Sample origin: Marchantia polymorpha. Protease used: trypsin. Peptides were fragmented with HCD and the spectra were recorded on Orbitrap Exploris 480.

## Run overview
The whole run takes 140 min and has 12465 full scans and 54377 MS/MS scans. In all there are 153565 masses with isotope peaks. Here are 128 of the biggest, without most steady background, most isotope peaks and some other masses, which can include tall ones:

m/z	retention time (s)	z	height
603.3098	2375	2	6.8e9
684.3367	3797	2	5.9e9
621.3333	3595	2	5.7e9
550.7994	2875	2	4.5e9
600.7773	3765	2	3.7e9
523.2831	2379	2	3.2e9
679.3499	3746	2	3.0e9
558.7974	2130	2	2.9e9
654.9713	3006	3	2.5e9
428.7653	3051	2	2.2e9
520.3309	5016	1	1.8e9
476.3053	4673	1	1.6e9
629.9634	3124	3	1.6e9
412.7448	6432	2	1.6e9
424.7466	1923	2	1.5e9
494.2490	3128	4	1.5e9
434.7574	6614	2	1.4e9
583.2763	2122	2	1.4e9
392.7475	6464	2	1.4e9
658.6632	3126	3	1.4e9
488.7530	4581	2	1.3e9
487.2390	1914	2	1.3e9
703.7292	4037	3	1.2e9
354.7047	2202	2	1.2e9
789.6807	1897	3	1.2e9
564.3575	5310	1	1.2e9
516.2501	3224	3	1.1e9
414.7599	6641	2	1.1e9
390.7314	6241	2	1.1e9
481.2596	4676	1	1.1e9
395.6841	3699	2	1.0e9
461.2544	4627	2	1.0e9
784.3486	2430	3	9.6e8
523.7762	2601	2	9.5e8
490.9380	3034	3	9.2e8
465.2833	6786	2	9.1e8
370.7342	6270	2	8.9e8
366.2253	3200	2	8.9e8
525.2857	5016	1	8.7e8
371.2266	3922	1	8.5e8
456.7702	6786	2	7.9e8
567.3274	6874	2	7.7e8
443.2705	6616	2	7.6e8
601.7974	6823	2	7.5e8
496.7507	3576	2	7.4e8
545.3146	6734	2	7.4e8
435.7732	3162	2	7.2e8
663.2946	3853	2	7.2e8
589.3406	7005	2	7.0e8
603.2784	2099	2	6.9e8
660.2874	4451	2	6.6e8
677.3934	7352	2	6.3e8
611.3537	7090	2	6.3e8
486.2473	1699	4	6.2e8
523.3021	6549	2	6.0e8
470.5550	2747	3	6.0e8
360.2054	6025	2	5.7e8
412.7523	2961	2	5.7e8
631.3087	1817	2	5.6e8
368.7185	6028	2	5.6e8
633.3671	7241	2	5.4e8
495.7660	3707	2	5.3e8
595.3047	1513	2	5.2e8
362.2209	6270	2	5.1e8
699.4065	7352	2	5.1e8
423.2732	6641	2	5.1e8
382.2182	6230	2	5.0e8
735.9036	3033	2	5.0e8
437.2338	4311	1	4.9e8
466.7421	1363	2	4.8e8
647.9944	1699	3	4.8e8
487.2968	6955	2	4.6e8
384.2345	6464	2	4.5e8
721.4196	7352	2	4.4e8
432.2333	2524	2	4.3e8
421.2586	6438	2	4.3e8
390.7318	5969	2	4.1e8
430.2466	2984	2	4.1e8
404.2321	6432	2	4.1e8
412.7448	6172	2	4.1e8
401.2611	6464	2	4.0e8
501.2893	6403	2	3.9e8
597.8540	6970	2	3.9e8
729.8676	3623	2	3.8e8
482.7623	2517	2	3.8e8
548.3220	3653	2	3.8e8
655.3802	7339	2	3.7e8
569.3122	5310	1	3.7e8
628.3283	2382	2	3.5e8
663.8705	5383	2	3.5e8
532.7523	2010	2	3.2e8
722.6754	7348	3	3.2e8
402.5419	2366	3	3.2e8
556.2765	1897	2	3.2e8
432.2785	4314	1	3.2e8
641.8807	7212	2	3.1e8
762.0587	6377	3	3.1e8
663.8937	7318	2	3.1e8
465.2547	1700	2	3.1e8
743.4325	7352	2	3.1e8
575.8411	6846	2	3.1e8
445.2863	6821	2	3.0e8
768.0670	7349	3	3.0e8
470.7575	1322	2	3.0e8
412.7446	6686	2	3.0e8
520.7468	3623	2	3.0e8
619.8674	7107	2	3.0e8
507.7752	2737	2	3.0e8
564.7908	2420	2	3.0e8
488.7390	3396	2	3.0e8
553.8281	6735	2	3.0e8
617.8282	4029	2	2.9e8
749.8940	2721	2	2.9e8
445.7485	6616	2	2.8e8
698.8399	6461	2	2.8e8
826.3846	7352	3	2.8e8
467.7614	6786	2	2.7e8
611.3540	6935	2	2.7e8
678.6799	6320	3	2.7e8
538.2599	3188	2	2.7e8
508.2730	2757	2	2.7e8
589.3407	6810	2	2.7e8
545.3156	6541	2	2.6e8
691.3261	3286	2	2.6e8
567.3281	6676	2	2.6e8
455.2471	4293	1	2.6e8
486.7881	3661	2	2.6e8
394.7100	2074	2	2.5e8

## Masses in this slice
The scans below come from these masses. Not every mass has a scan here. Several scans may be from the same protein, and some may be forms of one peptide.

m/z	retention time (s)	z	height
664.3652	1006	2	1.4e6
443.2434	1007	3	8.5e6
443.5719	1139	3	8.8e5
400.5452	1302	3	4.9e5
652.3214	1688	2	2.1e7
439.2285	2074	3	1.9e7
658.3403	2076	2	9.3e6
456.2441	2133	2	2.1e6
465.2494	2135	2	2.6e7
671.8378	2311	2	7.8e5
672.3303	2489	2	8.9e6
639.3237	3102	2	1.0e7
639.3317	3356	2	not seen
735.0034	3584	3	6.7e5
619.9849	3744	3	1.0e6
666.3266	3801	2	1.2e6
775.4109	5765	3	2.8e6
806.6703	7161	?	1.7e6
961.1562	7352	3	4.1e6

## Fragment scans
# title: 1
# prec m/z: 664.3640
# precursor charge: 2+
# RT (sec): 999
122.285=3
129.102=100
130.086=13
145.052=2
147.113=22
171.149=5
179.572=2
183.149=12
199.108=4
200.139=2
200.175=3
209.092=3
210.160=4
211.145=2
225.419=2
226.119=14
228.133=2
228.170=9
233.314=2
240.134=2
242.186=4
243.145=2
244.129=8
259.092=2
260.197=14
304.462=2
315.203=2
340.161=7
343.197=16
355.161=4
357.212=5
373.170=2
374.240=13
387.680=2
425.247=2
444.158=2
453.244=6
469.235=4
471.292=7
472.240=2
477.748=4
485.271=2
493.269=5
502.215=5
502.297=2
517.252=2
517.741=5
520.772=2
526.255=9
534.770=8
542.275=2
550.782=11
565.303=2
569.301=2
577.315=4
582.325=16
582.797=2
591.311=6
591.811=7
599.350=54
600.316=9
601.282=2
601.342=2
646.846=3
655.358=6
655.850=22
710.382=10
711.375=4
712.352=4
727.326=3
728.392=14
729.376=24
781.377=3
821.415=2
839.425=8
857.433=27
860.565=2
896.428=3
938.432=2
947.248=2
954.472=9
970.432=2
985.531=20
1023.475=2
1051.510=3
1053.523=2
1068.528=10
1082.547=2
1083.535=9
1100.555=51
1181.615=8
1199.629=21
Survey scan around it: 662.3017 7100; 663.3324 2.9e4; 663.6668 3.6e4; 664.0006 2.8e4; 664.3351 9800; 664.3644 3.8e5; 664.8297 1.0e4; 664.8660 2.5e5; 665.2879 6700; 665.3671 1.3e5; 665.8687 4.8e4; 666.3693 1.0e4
Fragment matches:
mz,ion
129.102,y1-H2O+
130.086,y1-NH3+
147.113,y1+
200.139,internal NL-CO
200.175,a2+
210.160,b2-H2O+
211.145,b2-NH3+
226.119,internal PQ
228.133,internal NL
228.170,b2+
242.186,y2-H2O+
244.129,internal DK
259.092,internal EE
260.197,y2+
315.203,a3+
340.161,internal PQN
343.197,b3+
355.161,internal EPQ
357.212,y3-NH3+
373.170,internal DKE
374.240,y3+
453.244,internal PQNL
469.235,b8-NH3++
471.292,b4+
472.240,internal VDKE
477.748,b8++
485.271,y4-NH3+
493.269,y8++
502.215,internal DKEE
502.297,y4+
526.255,b9-NH3++
534.770,b9++
542.275,y9-NH3++
550.782,y9++
582.325,b5-H2O+
582.797,b10-NH3++
591.311,b10++
591.811,b10++ M+1
599.350,y5+
600.316,y10++
655.358,prec-H2O++
655.850,prec-NH3++
710.382,y6-H2O+
712.352,b6-NH3+
728.392,y6+
729.376,b6+
839.425,y7-H2O+
857.433,y7+
985.531,y8+
1051.510,b9-NH3+
1068.528,b9+
1082.547,y9-H2O+
1083.535,y9-NH3+
1100.555,y9+
1181.615,b10+
1199.629,y10+
Rank 1: KVDKEEPQNLK
Reliability: near certain
Protein: C2H2-type domain-containing protein (AXG93_93s1050, A0A176WS62)

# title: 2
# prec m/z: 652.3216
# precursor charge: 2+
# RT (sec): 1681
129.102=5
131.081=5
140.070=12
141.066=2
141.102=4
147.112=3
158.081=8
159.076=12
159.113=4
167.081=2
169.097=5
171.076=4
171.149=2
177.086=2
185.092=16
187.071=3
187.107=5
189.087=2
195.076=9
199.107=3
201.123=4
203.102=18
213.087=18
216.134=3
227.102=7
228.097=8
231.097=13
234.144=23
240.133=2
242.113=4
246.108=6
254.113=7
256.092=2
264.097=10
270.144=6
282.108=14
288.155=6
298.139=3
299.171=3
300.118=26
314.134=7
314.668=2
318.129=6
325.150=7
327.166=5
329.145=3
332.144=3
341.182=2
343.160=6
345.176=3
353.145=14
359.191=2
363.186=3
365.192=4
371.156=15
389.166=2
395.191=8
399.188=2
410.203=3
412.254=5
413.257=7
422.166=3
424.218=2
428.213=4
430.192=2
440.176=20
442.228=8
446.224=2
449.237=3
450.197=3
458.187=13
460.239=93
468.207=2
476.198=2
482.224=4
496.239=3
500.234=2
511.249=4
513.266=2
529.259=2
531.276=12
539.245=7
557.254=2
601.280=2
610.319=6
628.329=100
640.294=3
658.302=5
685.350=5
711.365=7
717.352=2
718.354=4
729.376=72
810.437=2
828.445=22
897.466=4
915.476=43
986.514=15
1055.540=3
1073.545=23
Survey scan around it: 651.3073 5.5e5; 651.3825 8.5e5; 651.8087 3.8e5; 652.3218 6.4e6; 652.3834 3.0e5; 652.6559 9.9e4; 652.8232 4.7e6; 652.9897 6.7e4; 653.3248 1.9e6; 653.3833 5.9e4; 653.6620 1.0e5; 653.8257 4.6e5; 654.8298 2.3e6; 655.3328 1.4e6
Fragment matches:
mz,ion
129.102,y1-H2O+
131.081,internal SA-CO
141.066,internal SA-H2O
141.102,internal PA-CO
147.112,y1+
159.076,internal SA
159.113,internal SV-CO
169.097,internal PA
171.076,internal TS-H2O
187.107,internal SV
189.087,internal TS
199.107,internal TP
201.123,internal VT
203.102,a2+
213.087,b2-H2O+
216.134,y2-H2O+
227.102,internal PE
228.097,internal SAS-H2O
231.097,b2+
234.144,y2+
246.108,internal SAS
270.144,internal TPA
288.155,internal SVT
298.139,internal APE
300.118,b3-H2O+
314.134,internal PES
314.668,y6++
318.129,b3+
345.176,y3-H2O+
359.191,internal ASVT
363.186,y3+
365.192,y7++
371.156,b4-H2O+
389.166,b4+
395.191,internal PAPE
442.228,y4-H2O+
449.237,y9-H2O++
458.187,b5-H2O+
460.239,y4+
476.198,b5+
482.224,internal PAPES
513.266,y5-H2O+
531.276,y5+
557.254,b6-H2O+
610.319,y6-H2O+
628.329,y6+
658.302,b7-H2O+
711.365,y7-H2O+
729.376,y7+
810.437,y8-H2O+
828.445,y8+
897.466,y9-H2O+
915.476,y9+
986.514,y10+
1055.540,y11-H2O+
1073.545,y11+
Rank 1: ETSASVTPAPESK
Reliability: near certain
Protein: C2H2-type domain-containing protein (AXG93_93s1050, A0A176WS62)

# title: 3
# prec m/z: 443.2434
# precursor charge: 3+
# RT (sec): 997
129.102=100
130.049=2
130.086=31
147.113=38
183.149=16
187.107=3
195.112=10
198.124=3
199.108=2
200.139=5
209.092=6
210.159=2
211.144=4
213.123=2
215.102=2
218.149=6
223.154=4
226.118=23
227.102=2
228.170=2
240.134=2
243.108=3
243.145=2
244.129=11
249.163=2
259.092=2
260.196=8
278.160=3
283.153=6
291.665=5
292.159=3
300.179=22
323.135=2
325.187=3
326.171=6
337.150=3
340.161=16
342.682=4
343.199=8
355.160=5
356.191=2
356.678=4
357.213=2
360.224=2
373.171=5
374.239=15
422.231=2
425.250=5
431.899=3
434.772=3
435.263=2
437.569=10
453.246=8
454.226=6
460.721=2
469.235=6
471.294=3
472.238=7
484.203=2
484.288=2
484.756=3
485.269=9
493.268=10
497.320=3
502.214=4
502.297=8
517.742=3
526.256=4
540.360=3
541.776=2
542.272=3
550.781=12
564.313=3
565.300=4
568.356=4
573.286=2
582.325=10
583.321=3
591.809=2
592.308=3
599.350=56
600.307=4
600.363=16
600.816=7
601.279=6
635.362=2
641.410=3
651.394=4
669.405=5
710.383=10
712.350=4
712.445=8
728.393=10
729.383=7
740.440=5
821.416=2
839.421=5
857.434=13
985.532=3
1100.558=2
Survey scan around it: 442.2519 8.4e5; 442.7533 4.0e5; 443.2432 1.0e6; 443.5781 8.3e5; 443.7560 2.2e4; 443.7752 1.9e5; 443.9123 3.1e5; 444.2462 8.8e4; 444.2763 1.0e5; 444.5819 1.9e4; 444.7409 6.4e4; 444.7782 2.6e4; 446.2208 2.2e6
The same neutral mass as scan 1, at another charge and at about the same time. Shared peaks include that scan's y4+, y5+, y6+, y7+, y8+, y8++, y9+ and y9++.
Fragment matches:
mz,ion
129.102,y1-H2O+
130.086,y1-NH3+
147.113,y1+
187.107,internal VD-CO
198.124,internal PQ-CO
199.108,internal EP-CO
209.092,internal EP-H2O
210.159,b2-H2O+
211.144,b2-NH3+
215.102,internal VD
226.118,internal PQ
227.102,internal EP
228.170,b2+
243.108,internal QN
244.129,internal DK
259.092,internal EE
260.196,y2+
291.665,b5-H2O++
292.159,b5-NH3++
300.179,y5++
325.187,b3-H2O+
326.171,b3-NH3+
337.150,internal EPQ-H2O
340.161,internal PQN
343.199,b3+
355.160,internal EPQ
356.191,internal QNL
356.678,b6-NH3++
357.213,y3-NH3+
373.171,internal DKE
374.239,y3+
437.569,prec-NH3+++
453.246,internal PQNL
469.235,b8-NH3++
471.294,b4+
472.238,internal VDKE
484.203,internal EEPQ
484.288,y4-H2O+
484.756,y8-NH3++
485.269,y4-NH3+
493.268,y8++
502.214,internal DKEE
502.297,y4+
526.256,b9-NH3++
541.776,y9-H2O++
542.272,y9-NH3++
550.781,y9++
582.325,b5-H2O+
599.350,y5+
710.383,y6-H2O+
712.350,b6-NH3+
728.393,y6+
729.383,b6+
839.421,y7-H2O+
857.434,y7+
985.532,y8+
1100.558,y9+
Rank 1: KVDKEEPQNLK
Reliability: near certain
Protein: C2H2-type domain-containing protein (AXG93_93s1050, A0A176WS62)
Looks chimeric with: RIVQATAK [z=2] - y2+ 218.149, b4+ 497.320, b5+ 568.356, b6+ 669.405, b7+ 740.440

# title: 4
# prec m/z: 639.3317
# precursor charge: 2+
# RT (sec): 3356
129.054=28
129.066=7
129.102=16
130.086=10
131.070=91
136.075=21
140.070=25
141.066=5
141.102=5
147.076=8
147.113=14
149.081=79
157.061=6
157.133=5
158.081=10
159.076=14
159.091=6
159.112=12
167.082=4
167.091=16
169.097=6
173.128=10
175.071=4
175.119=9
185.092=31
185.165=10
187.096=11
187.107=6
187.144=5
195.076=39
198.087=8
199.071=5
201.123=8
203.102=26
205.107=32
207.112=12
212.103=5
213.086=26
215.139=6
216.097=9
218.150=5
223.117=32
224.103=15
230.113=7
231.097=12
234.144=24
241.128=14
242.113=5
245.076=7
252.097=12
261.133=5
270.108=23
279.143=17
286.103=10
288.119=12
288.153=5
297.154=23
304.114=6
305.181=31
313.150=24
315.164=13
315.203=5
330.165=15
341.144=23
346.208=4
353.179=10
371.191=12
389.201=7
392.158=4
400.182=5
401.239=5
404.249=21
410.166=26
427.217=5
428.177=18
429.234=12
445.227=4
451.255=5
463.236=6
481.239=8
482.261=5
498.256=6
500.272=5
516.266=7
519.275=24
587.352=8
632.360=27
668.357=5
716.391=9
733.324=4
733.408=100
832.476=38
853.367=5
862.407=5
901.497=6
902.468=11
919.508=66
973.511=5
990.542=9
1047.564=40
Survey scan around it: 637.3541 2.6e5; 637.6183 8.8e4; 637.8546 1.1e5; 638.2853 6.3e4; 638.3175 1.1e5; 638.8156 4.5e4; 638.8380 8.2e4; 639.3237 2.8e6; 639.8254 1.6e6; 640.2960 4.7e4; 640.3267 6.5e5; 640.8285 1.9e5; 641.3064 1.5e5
Fragment matches:
mz,ion
129.102,y1-H2O+
130.086,y1-NH3+
147.113,y1+
198.087,internal GAS-H2O
203.102,a2+
212.103,internal TGA-H2O
213.086,b2-H2O+
216.097,internal GAS
230.113,internal TGA
231.097,b2+
234.144,y2+
270.108,b3-H2O+
288.119,b3+
288.153,y3-NH3+
305.181,y3+
315.164,internal GASV
330.165,internal TLD
341.144,b4-H2O+
401.239,internal SVTL
404.249,y4+
428.177,b5-H2O+
429.234,internal VTLD
451.255,y9-H2O++
519.275,y5+
632.360,y6+
733.408,y7+
832.476,y8+
901.497,y9-H2O+
919.508,y9+
973.511,y10-NH3+
990.542,y10+
1047.564,y11+
Rank 1: ETGASVTLDVASK
Reliability: near certain
Protein: C2H2-type domain-containing protein (AXG93_93s1050, A0A176WS62)

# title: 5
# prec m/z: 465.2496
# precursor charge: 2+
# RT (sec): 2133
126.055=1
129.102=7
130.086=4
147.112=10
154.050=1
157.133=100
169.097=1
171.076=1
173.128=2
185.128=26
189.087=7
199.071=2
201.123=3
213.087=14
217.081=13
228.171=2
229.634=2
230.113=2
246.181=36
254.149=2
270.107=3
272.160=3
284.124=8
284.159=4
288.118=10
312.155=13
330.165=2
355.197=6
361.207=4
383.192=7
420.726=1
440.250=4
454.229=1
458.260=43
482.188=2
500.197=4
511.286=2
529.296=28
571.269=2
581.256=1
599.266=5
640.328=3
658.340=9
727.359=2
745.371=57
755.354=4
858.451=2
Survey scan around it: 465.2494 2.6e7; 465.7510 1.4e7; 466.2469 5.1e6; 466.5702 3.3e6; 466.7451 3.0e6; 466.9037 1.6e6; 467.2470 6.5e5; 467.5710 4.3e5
Fragment matches:
mz,ion
129.102,y1-H2O+
130.086,y1-NH3+
147.112,y1+
157.133,a2+
169.097,internal AP
173.128,internal LS-CO
185.128,b2+
189.087,internal SE-CO
199.071,internal SE-H2O
201.123,internal LS
213.087,internal PD
217.081,internal SE
228.171,y2-H2O+
229.634,y4++
246.181,y2+
254.149,b3-H2O+
270.107,internal SEA-H2O
272.160,b3+
284.124,internal APD
288.118,internal SEA
312.155,internal PDV
330.165,internal LSE
361.207,y3+
383.192,b4-H2O+
420.726,y8-H2O++
440.250,y4-H2O+
454.229,b5-H2O+
458.260,y4+
511.286,y5-H2O+
529.296,y5+
640.328,y6-H2O+
658.340,y6+
727.359,y7-H2O+
745.371,y7+
858.451,y8+
Rank 1: ALSEAPDVK
Reliability: near certain
Protein: C2H2-type domain-containing protein (AXG93_93s1050, A0A176WS62)

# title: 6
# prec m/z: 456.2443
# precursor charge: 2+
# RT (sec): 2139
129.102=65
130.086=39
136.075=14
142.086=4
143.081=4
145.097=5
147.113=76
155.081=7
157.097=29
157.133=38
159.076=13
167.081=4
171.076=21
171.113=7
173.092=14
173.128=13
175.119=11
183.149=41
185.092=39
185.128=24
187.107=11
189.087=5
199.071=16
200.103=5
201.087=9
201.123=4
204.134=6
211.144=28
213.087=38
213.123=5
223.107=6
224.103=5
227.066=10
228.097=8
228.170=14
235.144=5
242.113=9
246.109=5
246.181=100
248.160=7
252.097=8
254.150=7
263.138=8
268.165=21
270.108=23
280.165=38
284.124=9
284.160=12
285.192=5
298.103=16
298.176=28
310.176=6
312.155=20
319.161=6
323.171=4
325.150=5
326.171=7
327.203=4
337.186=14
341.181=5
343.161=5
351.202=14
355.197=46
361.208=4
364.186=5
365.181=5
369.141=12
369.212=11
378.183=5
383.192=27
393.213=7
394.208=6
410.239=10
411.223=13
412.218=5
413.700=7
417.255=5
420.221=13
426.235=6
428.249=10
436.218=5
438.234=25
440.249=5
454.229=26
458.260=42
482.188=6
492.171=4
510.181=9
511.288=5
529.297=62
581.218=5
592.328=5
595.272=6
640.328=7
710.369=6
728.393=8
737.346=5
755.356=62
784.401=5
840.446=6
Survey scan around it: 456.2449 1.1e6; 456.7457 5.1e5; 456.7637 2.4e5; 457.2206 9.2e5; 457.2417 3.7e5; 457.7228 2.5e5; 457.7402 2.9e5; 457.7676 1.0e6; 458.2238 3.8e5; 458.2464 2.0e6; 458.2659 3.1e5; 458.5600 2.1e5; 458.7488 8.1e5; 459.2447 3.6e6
Fragment matches:
mz,ion
129.102,y1-H2O+
130.086,y1-NH3+
147.113,y1+
157.133,a2+
185.128,b2+
228.170,y2-H2O+
246.181,y2+
252.097,internal SE(-18.01)A-H2O
254.150,b3-H2O+
270.108,internal SE(-18.01)A
284.124,internal APD
312.155,y6-NH3++
355.197,a4+
361.208,y3+
364.186,y7++
365.181,b4-H2O+
383.192,b4+
426.235,a5+
436.218,b5-H2O+
440.249,y4-H2O+
454.229,b5+
458.260,y4+
511.288,y5-H2O+
529.297,y5+
640.328,y6+
840.446,y8+
Rank 1: ALSE(-18.01)APDVK
Reliability: toss-up
Also possible: ALS(-18.01)EAPDVK [toss-up]
The fragments leave the site open.
Protein: C2H2-type domain-containing protein (AXG93_93s1050, A0A176WS62)

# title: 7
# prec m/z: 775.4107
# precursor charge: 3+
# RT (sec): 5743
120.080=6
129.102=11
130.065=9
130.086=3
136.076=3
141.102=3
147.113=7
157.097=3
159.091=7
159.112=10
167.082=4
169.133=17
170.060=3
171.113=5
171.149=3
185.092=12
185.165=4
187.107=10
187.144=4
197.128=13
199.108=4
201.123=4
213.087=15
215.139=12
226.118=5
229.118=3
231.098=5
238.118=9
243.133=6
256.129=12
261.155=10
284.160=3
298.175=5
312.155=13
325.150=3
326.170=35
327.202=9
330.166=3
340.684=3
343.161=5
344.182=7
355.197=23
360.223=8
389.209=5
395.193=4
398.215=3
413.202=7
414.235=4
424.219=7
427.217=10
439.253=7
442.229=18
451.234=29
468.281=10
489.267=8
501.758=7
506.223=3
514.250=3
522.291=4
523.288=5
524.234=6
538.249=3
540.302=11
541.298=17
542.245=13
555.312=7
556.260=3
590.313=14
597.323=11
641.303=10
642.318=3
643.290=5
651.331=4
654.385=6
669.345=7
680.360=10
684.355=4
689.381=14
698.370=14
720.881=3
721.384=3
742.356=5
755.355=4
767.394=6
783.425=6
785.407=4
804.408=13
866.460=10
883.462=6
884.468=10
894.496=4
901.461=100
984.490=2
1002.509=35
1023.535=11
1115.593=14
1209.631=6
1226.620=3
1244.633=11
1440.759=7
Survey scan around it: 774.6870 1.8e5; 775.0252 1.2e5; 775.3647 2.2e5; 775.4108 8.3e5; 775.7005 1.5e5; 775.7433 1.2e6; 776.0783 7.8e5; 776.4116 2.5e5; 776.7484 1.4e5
Fragment matches:
mz,ion
129.102,y1-H2O+
130.086,y1-NH3+
147.113,y1+
157.097,internal SP-CO
159.112,a2+
167.082,internal SP-H2O
169.133,internal PV-CO
171.113,internal AV
185.092,internal SP
187.107,b2+
187.144,internal IT-CO
197.128,internal PV
199.108,internal TP
201.123,internal VT
213.087,internal PD
215.139,internal IT
229.118,internal VE
231.098,internal ET
238.118,internal PSA-H2O
243.133,internal IE
256.129,internal PSA
261.155,y2+
284.160,b3+
298.175,internal TPV
312.155,internal PDV
325.150,internal EVN-H2O
326.170,internal PVE
330.166,internal VTE
343.161,internal EVN
344.182,internal IET
355.197,internal PSAV
360.223,y3+
413.202,internal TPDV
414.235,a5+
424.219,b5-H2O+
427.217,internal ETPV
439.253,internal PVEI
442.229,b5+
451.234,y8++
468.281,internal PSAVI
489.267,y4+
501.758,y9++
523.288,b6-H2O+
540.302,internal PVEIT
541.298,b6+
542.245,internal PDVTE
590.313,y5+
597.323,internal PSAVIE
654.385,b7+
689.381,y6+
720.881,y13++
721.384,y13++ M+1
783.425,b8+
804.408,y7+
866.460,b9-H2O+
884.468,b9+
901.461,y8+
984.490,y9-H2O+
1002.509,y9+
1115.593,y10+
1209.631,b12+
1226.620,y11-H2O+
1244.633,y11+
1440.759,y13+
Rank 1: VSPSAVIETPVEITPDVTEVNK
Reliability: near certain
Protein: C2H2-type domain-containing protein (AXG93_93s1050, A0A176WS62)

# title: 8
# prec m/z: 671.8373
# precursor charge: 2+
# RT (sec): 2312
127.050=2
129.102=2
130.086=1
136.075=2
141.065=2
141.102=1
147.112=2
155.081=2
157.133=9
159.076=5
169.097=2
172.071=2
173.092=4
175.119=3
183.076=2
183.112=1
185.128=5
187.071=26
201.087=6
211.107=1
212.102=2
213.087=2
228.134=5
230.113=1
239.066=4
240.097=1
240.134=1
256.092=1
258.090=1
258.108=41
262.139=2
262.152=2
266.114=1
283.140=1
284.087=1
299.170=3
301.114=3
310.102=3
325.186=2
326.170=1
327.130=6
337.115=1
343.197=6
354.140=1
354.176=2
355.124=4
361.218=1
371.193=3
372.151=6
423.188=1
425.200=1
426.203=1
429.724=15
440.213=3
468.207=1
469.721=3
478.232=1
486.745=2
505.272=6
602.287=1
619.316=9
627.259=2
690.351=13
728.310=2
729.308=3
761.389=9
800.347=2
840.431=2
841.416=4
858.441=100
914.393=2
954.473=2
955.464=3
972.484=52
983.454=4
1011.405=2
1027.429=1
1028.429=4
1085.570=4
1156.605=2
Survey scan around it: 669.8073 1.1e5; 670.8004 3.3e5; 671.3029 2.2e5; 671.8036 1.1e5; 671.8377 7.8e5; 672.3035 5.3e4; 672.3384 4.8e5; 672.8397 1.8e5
Fragment matches:
mz,ion
141.102,internal PA-CO
157.133,internal AI-CO
159.076,a2+
169.097,internal PA
172.071,internal NG
173.092,internal EA-CO
175.119,y1+
183.076,internal EA-H2O
185.128,internal AI
187.071,b2+
201.087,internal EA
212.102,internal NP
228.134,internal IN
230.113,a3+
240.097,b3-H2O+
240.134,internal PAA
258.108,b3+
262.152,y2+
283.140,internal NPA
299.170,internal AIN
325.186,internal INP
343.197,a4+
354.176,internal NPAA
361.218,y3+
371.193,b4+
429.724,y9++
468.207,b5-NH3+
478.232,y10-NH3++
486.745,y10++
505.272,y5+
602.287,y6-NH3+
619.316,y6+
690.351,y7+
761.389,y8+
840.431,y9-H2O+
841.416,y9-NH3+
858.441,y9+
954.473,y10-H2O+
955.464,y10-NH3+
972.484,y10+
1085.570,y11+
1156.605,y12+
Rank 1: GEAINPAANGSVSR
Reliability: near certain
Protein: C2H2-type domain-containing protein (AXG93_93s1050, A0A176WS62)

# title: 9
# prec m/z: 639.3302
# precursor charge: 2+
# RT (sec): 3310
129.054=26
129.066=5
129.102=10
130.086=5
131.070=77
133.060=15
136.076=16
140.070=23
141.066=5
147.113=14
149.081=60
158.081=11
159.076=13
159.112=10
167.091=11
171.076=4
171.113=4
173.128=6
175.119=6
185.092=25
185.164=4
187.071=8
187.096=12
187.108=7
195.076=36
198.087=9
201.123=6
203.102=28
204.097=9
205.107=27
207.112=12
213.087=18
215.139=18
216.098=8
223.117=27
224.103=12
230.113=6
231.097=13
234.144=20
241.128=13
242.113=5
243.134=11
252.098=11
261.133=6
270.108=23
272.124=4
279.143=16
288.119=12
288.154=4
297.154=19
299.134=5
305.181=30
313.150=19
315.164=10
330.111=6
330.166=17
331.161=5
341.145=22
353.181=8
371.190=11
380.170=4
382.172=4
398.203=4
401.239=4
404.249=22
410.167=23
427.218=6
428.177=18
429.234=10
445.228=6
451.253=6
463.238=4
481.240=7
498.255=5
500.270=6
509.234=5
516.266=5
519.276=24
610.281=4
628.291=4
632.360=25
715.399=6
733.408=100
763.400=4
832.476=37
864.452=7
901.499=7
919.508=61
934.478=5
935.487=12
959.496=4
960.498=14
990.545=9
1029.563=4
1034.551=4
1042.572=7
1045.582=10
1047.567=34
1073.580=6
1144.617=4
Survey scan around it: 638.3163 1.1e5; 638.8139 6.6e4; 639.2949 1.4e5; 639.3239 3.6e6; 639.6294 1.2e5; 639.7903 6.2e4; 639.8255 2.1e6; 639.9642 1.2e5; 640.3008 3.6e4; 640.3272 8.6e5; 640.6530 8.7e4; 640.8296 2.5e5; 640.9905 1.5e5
The same precursor as scan 4. Recurring here: that scan's y4+, y5+, y6+, y7+, y8+, y9+, y10+ and y11+.
Fragment matches:
mz,ion
129.102,y1-H2O+
130.086,y1-NH3+
147.113,y1+
198.087,internal GAS-H2O
203.102,a2+
213.087,b2-H2O+
216.098,internal GAS
230.113,internal TGA
231.097,b2+
234.144,y2+
270.108,b3-H2O+
288.119,b3+
288.154,y3-NH3+
305.181,y3+
315.164,internal GASV
330.166,internal TLD
341.145,b4-H2O+
401.239,internal SVTL
404.249,y4+
428.177,b5-H2O+
429.234,internal VTLD
451.253,y9-H2O++
519.276,y5+
628.291,b7-H2O+
632.360,y6+
715.399,y7-H2O+
733.408,y7+
832.476,y8+
901.499,y9-H2O+
919.508,y9+
990.545,y10+
1029.563,y11-H2O+
1047.567,y11+
Rank 1: ETGASVTLDVASK
Reliability: near certain
Protein: C2H2-type domain-containing protein (AXG93_93s1050, A0A176WS62)

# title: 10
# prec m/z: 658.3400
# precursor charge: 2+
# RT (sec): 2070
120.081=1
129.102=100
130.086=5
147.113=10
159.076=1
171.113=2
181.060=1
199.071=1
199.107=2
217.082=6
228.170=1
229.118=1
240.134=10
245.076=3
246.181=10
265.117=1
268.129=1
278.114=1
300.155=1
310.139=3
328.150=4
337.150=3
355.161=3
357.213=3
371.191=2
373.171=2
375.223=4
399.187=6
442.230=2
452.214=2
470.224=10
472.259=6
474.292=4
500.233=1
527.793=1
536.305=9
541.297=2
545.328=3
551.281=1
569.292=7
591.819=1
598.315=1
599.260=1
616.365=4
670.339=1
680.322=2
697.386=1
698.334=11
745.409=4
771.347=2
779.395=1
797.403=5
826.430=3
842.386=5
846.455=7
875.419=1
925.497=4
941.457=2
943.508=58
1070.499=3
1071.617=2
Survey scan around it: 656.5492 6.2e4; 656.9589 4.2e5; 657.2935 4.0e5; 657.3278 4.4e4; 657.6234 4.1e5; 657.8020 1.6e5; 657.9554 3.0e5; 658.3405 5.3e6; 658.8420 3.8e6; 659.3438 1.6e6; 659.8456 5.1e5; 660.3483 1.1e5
Fragment matches:
mz,ion
129.102,y1-H2O+
130.086,y1-NH3+
147.113,y1+
171.113,internal AV
199.107,internal PT
217.082,a2+
228.170,y2-H2O+
229.118,internal VE
245.076,b2+
246.181,y2+
300.155,internal AVE
310.139,internal PTE-H2O
328.150,internal PTE
355.161,b3-H2O+
357.213,y3-H2O+
371.191,internal EAAV
373.171,b3+
375.223,y3+
399.187,internal PTEA
442.230,a4+
452.214,b4-H2O+
470.224,b4+
472.259,y9++
474.292,y4+
527.793,y10-NH3++
536.305,y10++
545.328,y5+
569.292,internal PTEAAV
591.819,y11-H2O++
616.365,y6+
745.409,y7+
771.347,b7+
842.386,b8+
846.455,y8+
925.497,y9-H2O+
941.457,b9+
943.508,y9+
1070.499,b10+
Rank 1: DEKPTEAAVEVK
Reliability: near certain
Protein: C2H2-type domain-containing protein (AXG93_93s1050, A0A176WS62)

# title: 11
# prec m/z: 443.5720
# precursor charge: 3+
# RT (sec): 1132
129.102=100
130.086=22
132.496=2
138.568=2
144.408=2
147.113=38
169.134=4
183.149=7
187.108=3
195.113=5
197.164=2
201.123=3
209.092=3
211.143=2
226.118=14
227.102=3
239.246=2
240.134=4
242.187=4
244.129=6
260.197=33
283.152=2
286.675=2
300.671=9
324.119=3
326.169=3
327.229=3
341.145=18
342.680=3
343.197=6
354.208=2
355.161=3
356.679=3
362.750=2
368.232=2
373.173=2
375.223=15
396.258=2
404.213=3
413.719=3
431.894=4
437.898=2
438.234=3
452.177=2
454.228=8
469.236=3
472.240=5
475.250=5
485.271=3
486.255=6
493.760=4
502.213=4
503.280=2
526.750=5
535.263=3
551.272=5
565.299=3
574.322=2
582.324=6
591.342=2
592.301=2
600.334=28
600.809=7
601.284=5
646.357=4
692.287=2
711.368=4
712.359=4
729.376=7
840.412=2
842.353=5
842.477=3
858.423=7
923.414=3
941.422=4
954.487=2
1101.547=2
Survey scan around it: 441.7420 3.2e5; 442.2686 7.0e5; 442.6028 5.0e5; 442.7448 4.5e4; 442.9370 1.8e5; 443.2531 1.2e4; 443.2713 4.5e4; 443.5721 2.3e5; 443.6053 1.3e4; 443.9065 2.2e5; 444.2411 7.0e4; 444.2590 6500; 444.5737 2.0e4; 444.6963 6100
Compared with scan 1, the neutral mass is about 0.98 Da heavier. Shared peaks include that scan's b3+, b6+, y1+ and y2+. Shifted by that mass, divided by the ion's charge: scan 1's b9++ to 535.263, y3+ to 375.223, y4+ to 503.280, y7+ to 858.423, y8++ to 493.760.
Fragment matches:
mz,ion
129.102,y1-H2O+
130.086,y1-NH3+
147.113,y1+
209.092,internal EP-H2O
211.143,b2-NH3+
226.118,internal PQ
227.102,internal EP
242.187,y2-H2O+
244.129,internal DK
260.197,y2+
300.671,b5++
326.169,b3-NH3+
341.145,internal PQN(+0.98)
343.197,b3+
355.161,internal EPQ
356.679,b6-NH3++
373.173,internal DKE
375.223,y3+
413.719,b7++
437.898,prec-NH3+++
438.234,prec-NH3+++ M+1
454.228,internal PQN(+0.98)L
469.236,b8-NH3++
472.240,internal VDKE
485.271,y4-H2O+
486.255,y4-NH3+
493.760,y8++
502.213,internal DKEE
503.280,y4+
526.750,b9-NH3++
535.263,b9++
551.272,y9++
582.324,b5-H2O+
600.334,b5+
600.809,y10++
711.368,b6-H2O+
729.376,b6+
840.412,y7-H2O+
858.423,y7+
954.487,b8+
1101.547,y9+
Rank 1: KVDKEEPQN(+0.98)LK
Reliability: near certain
Protein: C2H2-type domain-containing protein (AXG93_93s1050, A0A176WS62)

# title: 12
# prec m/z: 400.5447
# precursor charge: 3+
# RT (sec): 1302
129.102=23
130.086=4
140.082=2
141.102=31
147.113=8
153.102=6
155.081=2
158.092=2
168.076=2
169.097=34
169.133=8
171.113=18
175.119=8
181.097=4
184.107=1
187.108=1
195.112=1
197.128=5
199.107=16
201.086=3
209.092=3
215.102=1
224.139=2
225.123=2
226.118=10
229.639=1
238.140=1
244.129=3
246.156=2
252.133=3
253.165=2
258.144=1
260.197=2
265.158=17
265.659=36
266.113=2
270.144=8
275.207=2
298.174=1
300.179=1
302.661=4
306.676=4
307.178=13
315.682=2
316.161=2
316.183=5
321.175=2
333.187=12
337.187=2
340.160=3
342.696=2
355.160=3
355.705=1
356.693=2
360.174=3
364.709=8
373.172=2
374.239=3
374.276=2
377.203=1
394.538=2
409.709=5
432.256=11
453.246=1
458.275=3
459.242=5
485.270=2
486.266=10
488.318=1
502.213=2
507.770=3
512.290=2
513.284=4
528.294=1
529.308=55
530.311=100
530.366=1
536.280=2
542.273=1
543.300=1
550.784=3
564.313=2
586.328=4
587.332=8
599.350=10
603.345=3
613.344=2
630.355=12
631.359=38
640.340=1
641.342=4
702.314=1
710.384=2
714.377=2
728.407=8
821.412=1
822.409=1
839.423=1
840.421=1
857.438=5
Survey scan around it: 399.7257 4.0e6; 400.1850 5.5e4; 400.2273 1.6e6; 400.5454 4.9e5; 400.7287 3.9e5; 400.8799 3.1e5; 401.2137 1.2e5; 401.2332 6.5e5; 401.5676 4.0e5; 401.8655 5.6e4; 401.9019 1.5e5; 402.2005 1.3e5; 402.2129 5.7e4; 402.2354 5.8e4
Relative to scan 3, the neutral mass is about 128.10 Da lighter. Recurring here: that scan's y1+, y2+, y3+, y5+, y5++, y7+ and y9++. Shifted by that mass: scan 3's b3+ to 215.102 (b2+ here).
Fragment matches:
mz,ion
129.102,y1-H2O+
130.086,y1-NH3+
147.113,y1+
187.108,a2+
215.102,b2+
260.197,y2+
300.179,y5++
374.239,y3+
485.270,y4-NH3+
542.273,y9-NH3++
550.784,y9++
599.350,y5+
710.384,y6-H2O+
839.423,y7-H2O+
857.438,y7+
Rank 1: VDKEEPQNLK
Reliability: very likely
Protein: C2H2-type domain-containing protein (AXG93_93s1050, A0A176WS62)
Looks chimeric with: APTPVSAR [z=2] - b2+ 169.097, y1+ 175.119, y2+ 246.156, b3+ 270.144, y3+ 333.187, y4+ 432.256, y5+ 529.308, y6+ 630.355

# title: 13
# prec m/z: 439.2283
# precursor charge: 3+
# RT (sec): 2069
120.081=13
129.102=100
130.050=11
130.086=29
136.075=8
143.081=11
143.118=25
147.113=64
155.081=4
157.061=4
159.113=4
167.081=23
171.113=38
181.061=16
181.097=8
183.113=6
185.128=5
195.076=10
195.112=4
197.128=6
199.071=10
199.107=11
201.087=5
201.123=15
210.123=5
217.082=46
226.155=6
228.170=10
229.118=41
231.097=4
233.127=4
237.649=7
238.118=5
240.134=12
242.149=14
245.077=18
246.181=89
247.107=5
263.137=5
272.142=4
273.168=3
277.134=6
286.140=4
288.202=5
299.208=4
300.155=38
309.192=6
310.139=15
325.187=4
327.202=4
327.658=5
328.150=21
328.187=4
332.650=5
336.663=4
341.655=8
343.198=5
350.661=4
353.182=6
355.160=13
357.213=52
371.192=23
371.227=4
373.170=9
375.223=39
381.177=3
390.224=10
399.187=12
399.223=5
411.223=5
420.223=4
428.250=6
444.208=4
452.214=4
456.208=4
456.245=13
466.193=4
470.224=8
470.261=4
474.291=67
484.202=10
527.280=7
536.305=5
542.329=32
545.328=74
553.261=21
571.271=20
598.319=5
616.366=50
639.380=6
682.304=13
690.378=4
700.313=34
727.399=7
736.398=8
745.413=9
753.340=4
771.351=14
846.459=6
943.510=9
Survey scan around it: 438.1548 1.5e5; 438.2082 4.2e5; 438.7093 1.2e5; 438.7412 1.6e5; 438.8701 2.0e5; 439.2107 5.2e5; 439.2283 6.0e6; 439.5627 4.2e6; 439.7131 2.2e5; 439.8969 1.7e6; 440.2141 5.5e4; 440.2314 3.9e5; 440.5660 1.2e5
Same neutral mass as scan 10, at another charge and at about the same time. The peaks in common include that scan's y3+, y4+, y5+, y6+, y7+, y8+, y9+ and y10++.
Fragment matches:
mz,ion
129.102,y1-H2O+
130.086,y1-NH3+
143.081,internal AA
143.118,internal AV-CO
147.113,y1+
171.113,internal AV
181.097,internal PT-H2O
199.107,internal PT
201.087,internal EA
201.123,internal VE-CO
217.082,a2+
226.155,internal KP
228.170,y2-H2O+
229.118,internal VE
231.097,internal TE
237.649,y4++
242.149,internal AAV
245.077,b2+
246.181,y2+
273.168,y5++
277.134,b5-H2O++
286.140,b5++
300.155,internal AVE
309.192,internal KPT-H2O
310.139,internal PTE-H2O
327.202,internal KPT
328.150,internal PTE
328.187,internal VEV
341.655,b6-H2O++
350.661,b6++
355.160,b3-H2O+
357.213,y3-H2O+
371.192,internal EAAV
373.170,b3+
375.223,y3+
399.187,internal PTEA
399.223,internal AVEV
452.214,b4-H2O+
456.245,internal EKPT
470.224,b4+
474.291,y4+
536.305,y10++
545.328,y5+
553.261,b5-H2O+
571.271,b5+
616.366,y6+
682.304,b6-H2O+
700.313,b6+
727.399,y7-H2O+
745.413,y7+
753.340,b7-H2O+
771.351,b7+
846.459,y8+
943.510,y9+
Rank 1: DEKPTEAAVEVK
Reliability: near certain
Protein: C2H2-type domain-containing protein (AXG93_93s1050, A0A176WS62)

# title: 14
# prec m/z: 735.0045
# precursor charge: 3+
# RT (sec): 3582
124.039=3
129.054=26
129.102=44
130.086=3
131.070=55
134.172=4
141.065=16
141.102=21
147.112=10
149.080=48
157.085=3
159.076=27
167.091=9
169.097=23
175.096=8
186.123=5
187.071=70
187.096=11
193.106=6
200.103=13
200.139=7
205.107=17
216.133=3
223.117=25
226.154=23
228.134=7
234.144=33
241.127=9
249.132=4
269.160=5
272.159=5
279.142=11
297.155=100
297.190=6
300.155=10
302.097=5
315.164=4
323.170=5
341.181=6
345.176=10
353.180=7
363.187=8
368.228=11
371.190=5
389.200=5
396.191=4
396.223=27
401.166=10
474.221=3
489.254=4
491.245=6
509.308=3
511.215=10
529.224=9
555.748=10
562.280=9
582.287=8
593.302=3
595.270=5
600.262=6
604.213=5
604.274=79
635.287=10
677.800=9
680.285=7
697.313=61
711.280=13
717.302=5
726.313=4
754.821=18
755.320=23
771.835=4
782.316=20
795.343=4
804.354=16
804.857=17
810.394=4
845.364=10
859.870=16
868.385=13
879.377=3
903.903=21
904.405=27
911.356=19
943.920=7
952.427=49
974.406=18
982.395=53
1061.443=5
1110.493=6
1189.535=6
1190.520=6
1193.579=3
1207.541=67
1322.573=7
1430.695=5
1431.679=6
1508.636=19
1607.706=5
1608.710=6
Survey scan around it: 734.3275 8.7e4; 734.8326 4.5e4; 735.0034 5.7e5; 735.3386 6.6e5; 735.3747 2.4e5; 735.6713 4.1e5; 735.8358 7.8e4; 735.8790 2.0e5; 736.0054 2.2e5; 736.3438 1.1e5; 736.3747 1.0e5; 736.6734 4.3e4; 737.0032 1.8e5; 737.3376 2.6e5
Fragment matches:
mz,ion
129.102,y1-H2O+
130.086,y1-NH3+
141.102,internal PA-CO
147.112,y1+
159.076,a2+
169.097,internal PA
187.071,b2+
200.103,internal AQ
200.139,internal KA
216.133,y2-H2O+
226.154,internal PK
228.134,internal QV
234.144,y2+
272.159,a3+
297.155,internal PAQ
297.190,internal PKA
300.155,b3+
302.097,internal GED
341.181,internal DPK
345.176,y3-H2O+
363.187,y3+
396.223,internal PAQV
401.166,internal VGED
474.221,y4-NH3+
491.245,y4+
555.748,y10++
562.280,y5+
582.287,internal PAQVGE
595.270,y11-H2O++
604.274,y11++
635.287,y18+++
711.280,y6+
717.302,y13-H2O++
726.313,y13++
754.821,y14++
755.320,y14++ M+1
782.316,y7+
795.343,y15-H2O++
804.354,y15++
804.857,y15++ M+1
859.870,y16-NH3++
868.385,y16++
903.903,y17++
904.405,y17++ M+1
911.356,y8+
943.920,y18-NH3++
952.427,y18++
982.395,y9+
1110.493,y10+
1189.535,y11-H2O+
1190.520,y11-NH3+
1207.541,y11+
1322.573,y12+
1508.636,y14+
1607.706,y15+
1608.710,y15+ M+1
Rank 1: GEIPAQVGEDPKAEAC(+45.99)AQESK
Reliability: near certain
Protein: C2H2-type domain-containing protein (AXG93_93s1050, A0A176WS62)

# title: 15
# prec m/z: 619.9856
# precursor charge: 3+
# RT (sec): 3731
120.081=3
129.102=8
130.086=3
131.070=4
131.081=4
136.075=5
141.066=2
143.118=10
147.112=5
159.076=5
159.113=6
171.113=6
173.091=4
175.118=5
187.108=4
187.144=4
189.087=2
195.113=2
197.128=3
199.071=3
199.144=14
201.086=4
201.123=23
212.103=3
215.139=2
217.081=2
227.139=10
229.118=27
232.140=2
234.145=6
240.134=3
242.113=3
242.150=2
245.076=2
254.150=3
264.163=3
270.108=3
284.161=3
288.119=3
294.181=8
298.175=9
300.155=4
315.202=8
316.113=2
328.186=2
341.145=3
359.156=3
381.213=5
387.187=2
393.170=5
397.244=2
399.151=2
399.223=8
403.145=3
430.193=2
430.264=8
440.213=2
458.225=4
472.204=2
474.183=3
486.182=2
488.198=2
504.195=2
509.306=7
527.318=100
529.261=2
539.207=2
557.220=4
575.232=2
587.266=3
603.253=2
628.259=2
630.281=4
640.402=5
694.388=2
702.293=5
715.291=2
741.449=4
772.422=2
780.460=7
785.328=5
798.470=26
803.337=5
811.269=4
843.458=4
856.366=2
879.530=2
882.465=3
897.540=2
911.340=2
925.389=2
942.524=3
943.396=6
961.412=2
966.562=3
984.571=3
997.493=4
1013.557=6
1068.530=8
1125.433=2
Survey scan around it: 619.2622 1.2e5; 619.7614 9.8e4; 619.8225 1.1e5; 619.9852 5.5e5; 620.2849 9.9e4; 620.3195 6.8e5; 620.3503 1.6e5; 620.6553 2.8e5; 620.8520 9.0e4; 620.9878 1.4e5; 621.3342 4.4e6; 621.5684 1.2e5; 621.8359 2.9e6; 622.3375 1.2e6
Fragment matches:
mz,ion
129.102,y1-H2O+
130.086,y1-NH3+
131.081,internal AS-CO
141.066,internal AS-H2O
147.112,y1+
159.076,internal AS
159.113,internal SV-CO
173.091,internal TA
187.108,internal SV
187.144,internal TI-CO
189.087,internal DT-CO
195.113,internal PP
197.128,internal PV
199.071,internal DT-H2O
201.086,internal EA
201.123,a2+
215.139,internal TI
217.081,internal DT
229.118,b2+
234.145,y2+
245.076,internal ED
264.163,y5++
270.108,internal EAS-H2O
284.161,internal PVS
288.119,internal EAS
294.181,internal PPV
300.155,b3+
315.202,y3-H2O+
316.113,internal AED
359.156,internal EASA
381.213,internal PPVS
387.187,b4+
403.145,internal SAED
430.264,y4+
440.213,b5-H2O+
458.225,b5+
509.306,y5-H2O+
527.318,y5+
587.266,b6+
640.402,y6+
702.293,b7+
741.449,y7+
780.460,y8-H2O+
785.328,b8-H2O+
798.470,y8+
803.337,b8+
856.366,b9-H2O+
879.530,y9-H2O+
897.540,y9+
943.396,b10-H2O+
961.412,b10+
966.562,y10-H2O+
984.571,y10+
Rank 1: VEASAEDTASVGTIPPVSK
Reliability: near certain
Protein: C2H2-type domain-containing protein (AXG93_93s1050, A0A176WS62)

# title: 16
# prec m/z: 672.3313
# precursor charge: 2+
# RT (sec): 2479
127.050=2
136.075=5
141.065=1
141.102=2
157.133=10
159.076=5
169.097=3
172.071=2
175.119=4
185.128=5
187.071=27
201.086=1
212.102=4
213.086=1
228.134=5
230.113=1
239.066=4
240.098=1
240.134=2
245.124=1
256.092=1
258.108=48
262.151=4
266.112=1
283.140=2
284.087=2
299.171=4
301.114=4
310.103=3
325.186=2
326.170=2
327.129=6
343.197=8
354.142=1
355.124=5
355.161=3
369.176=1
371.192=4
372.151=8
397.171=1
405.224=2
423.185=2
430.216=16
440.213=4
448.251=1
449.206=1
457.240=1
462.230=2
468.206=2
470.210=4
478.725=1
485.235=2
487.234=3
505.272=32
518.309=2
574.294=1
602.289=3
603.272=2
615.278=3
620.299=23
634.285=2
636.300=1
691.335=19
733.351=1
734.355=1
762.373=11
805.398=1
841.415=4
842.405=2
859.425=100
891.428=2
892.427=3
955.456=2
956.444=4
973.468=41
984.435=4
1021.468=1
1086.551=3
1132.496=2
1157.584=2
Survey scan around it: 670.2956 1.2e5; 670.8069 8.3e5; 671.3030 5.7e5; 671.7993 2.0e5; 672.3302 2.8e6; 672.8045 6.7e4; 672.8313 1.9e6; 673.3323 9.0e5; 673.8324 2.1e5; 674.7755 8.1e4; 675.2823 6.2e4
Relative to scan 8, the neutral mass is about 0.99 Da heavier. Shared peaks include scan 8's b2+, b3+, b4+, y1+, y2+ and y5+. Moved by the same mass, divided by the ion's charge: that scan's y6+ to 620.299, y7+ to 691.335, y8+ to 762.373, y9+ to 859.425, y9++ to 430.216.
Fragment matches:
mz,ion
141.102,internal PA-CO
157.133,internal AI-CO
159.076,a2+
169.097,internal PA
175.119,y1+
185.128,internal AI
187.071,b2+
201.086,internal EA
212.102,internal NP
228.134,internal IN
230.113,a3+
240.098,b3-H2O+
240.134,internal PAA
245.124,y2-NH3+
258.108,b3+
262.151,y2+
283.140,internal NPA
299.171,internal AIN
325.186,internal INP
343.197,a4+
355.161,internal PAAN(+0.98)
371.192,b4+
430.216,y9++
448.251,y4+
457.240,a5+
468.206,b5-NH3+
478.725,y10-NH3++
485.235,b5+
487.234,y10++
505.272,y5+
602.289,y6-H2O+
603.272,y6-NH3+
620.299,y6+
636.300,b7-NH3+
691.335,y7+
762.373,y8+
841.415,y9-H2O+
842.405,y9-NH3+
859.425,y9+
955.456,y10-H2O+
956.444,y10-NH3+
973.468,y10+
1086.551,y11+
1157.584,y12+
Rank 1: GEAINPAAN(+0.98)GSVSR
Reliability: near certain
Protein: C2H2-type domain-containing protein (AXG93_93s1050, A0A176WS62)

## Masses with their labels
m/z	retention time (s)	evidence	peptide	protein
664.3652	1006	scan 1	KVDKEEPQNLK	C2H2-type domain-containing protein (A0A176WS62)
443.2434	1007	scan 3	KVDKEEPQNLK	C2H2-type domain-containing protein (A0A176WS62)
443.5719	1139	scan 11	KVDKEEPQN(+0.98)LK	C2H2-type domain-containing protein (A0A176WS62)
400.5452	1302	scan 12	VDKEEPQNLK	C2H2-type domain-containing protein (A0A176WS62)
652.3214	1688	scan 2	ETSASVTPAPESK	C2H2-type domain-containing protein (A0A176WS62)
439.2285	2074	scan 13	DEKPTEAAVEVK	C2H2-type domain-containing protein (A0A176WS62)
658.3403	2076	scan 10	DEKPTEAAVEVK	C2H2-type domain-containing protein (A0A176WS62)
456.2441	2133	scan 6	ALSE(-18.01)APDVK (site uncertain)	C2H2-type domain-containing protein (A0A176WS62)
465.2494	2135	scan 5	ALSEAPDVK	C2H2-type domain-containing protein (A0A176WS62)
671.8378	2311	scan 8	GEAINPAANGSVSR	C2H2-type domain-containing protein (A0A176WS62)
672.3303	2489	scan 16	GEAINPAAN(+0.98)GSVSR	C2H2-type domain-containing protein (A0A176WS62)
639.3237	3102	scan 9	ETGASVTLDVASK	C2H2-type domain-containing protein (A0A176WS62)
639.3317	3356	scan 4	ETGASVTLDVASK	C2H2-type domain-containing protein (A0A176WS62)
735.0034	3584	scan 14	GEIPAQVGEDPKAEAC(+45.99)AQESK	C2H2-type domain-containing protein (A0A176WS62)
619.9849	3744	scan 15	VEASAEDTASVGTIPPVSK	C2H2-type domain-containing protein (A0A176WS62)
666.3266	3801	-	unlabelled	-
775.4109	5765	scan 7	VSPSAVIETPVEITPDVTEVNK	C2H2-type domain-containing protein (A0A176WS62)
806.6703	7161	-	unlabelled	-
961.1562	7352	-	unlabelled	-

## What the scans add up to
- Scans 1, 2, 3, 4, 5, 6, 7, 8, 9, 10, 11, 12, 13, 14, 15 and 16: 10 peptides of C2H2-type domain-containing protein (AXG93_93s1050, A0A176WS62). These scans cover residues 540-570, 574-586, 673-686, 716-746, 750-773 and 881-901 of its 1338 residues.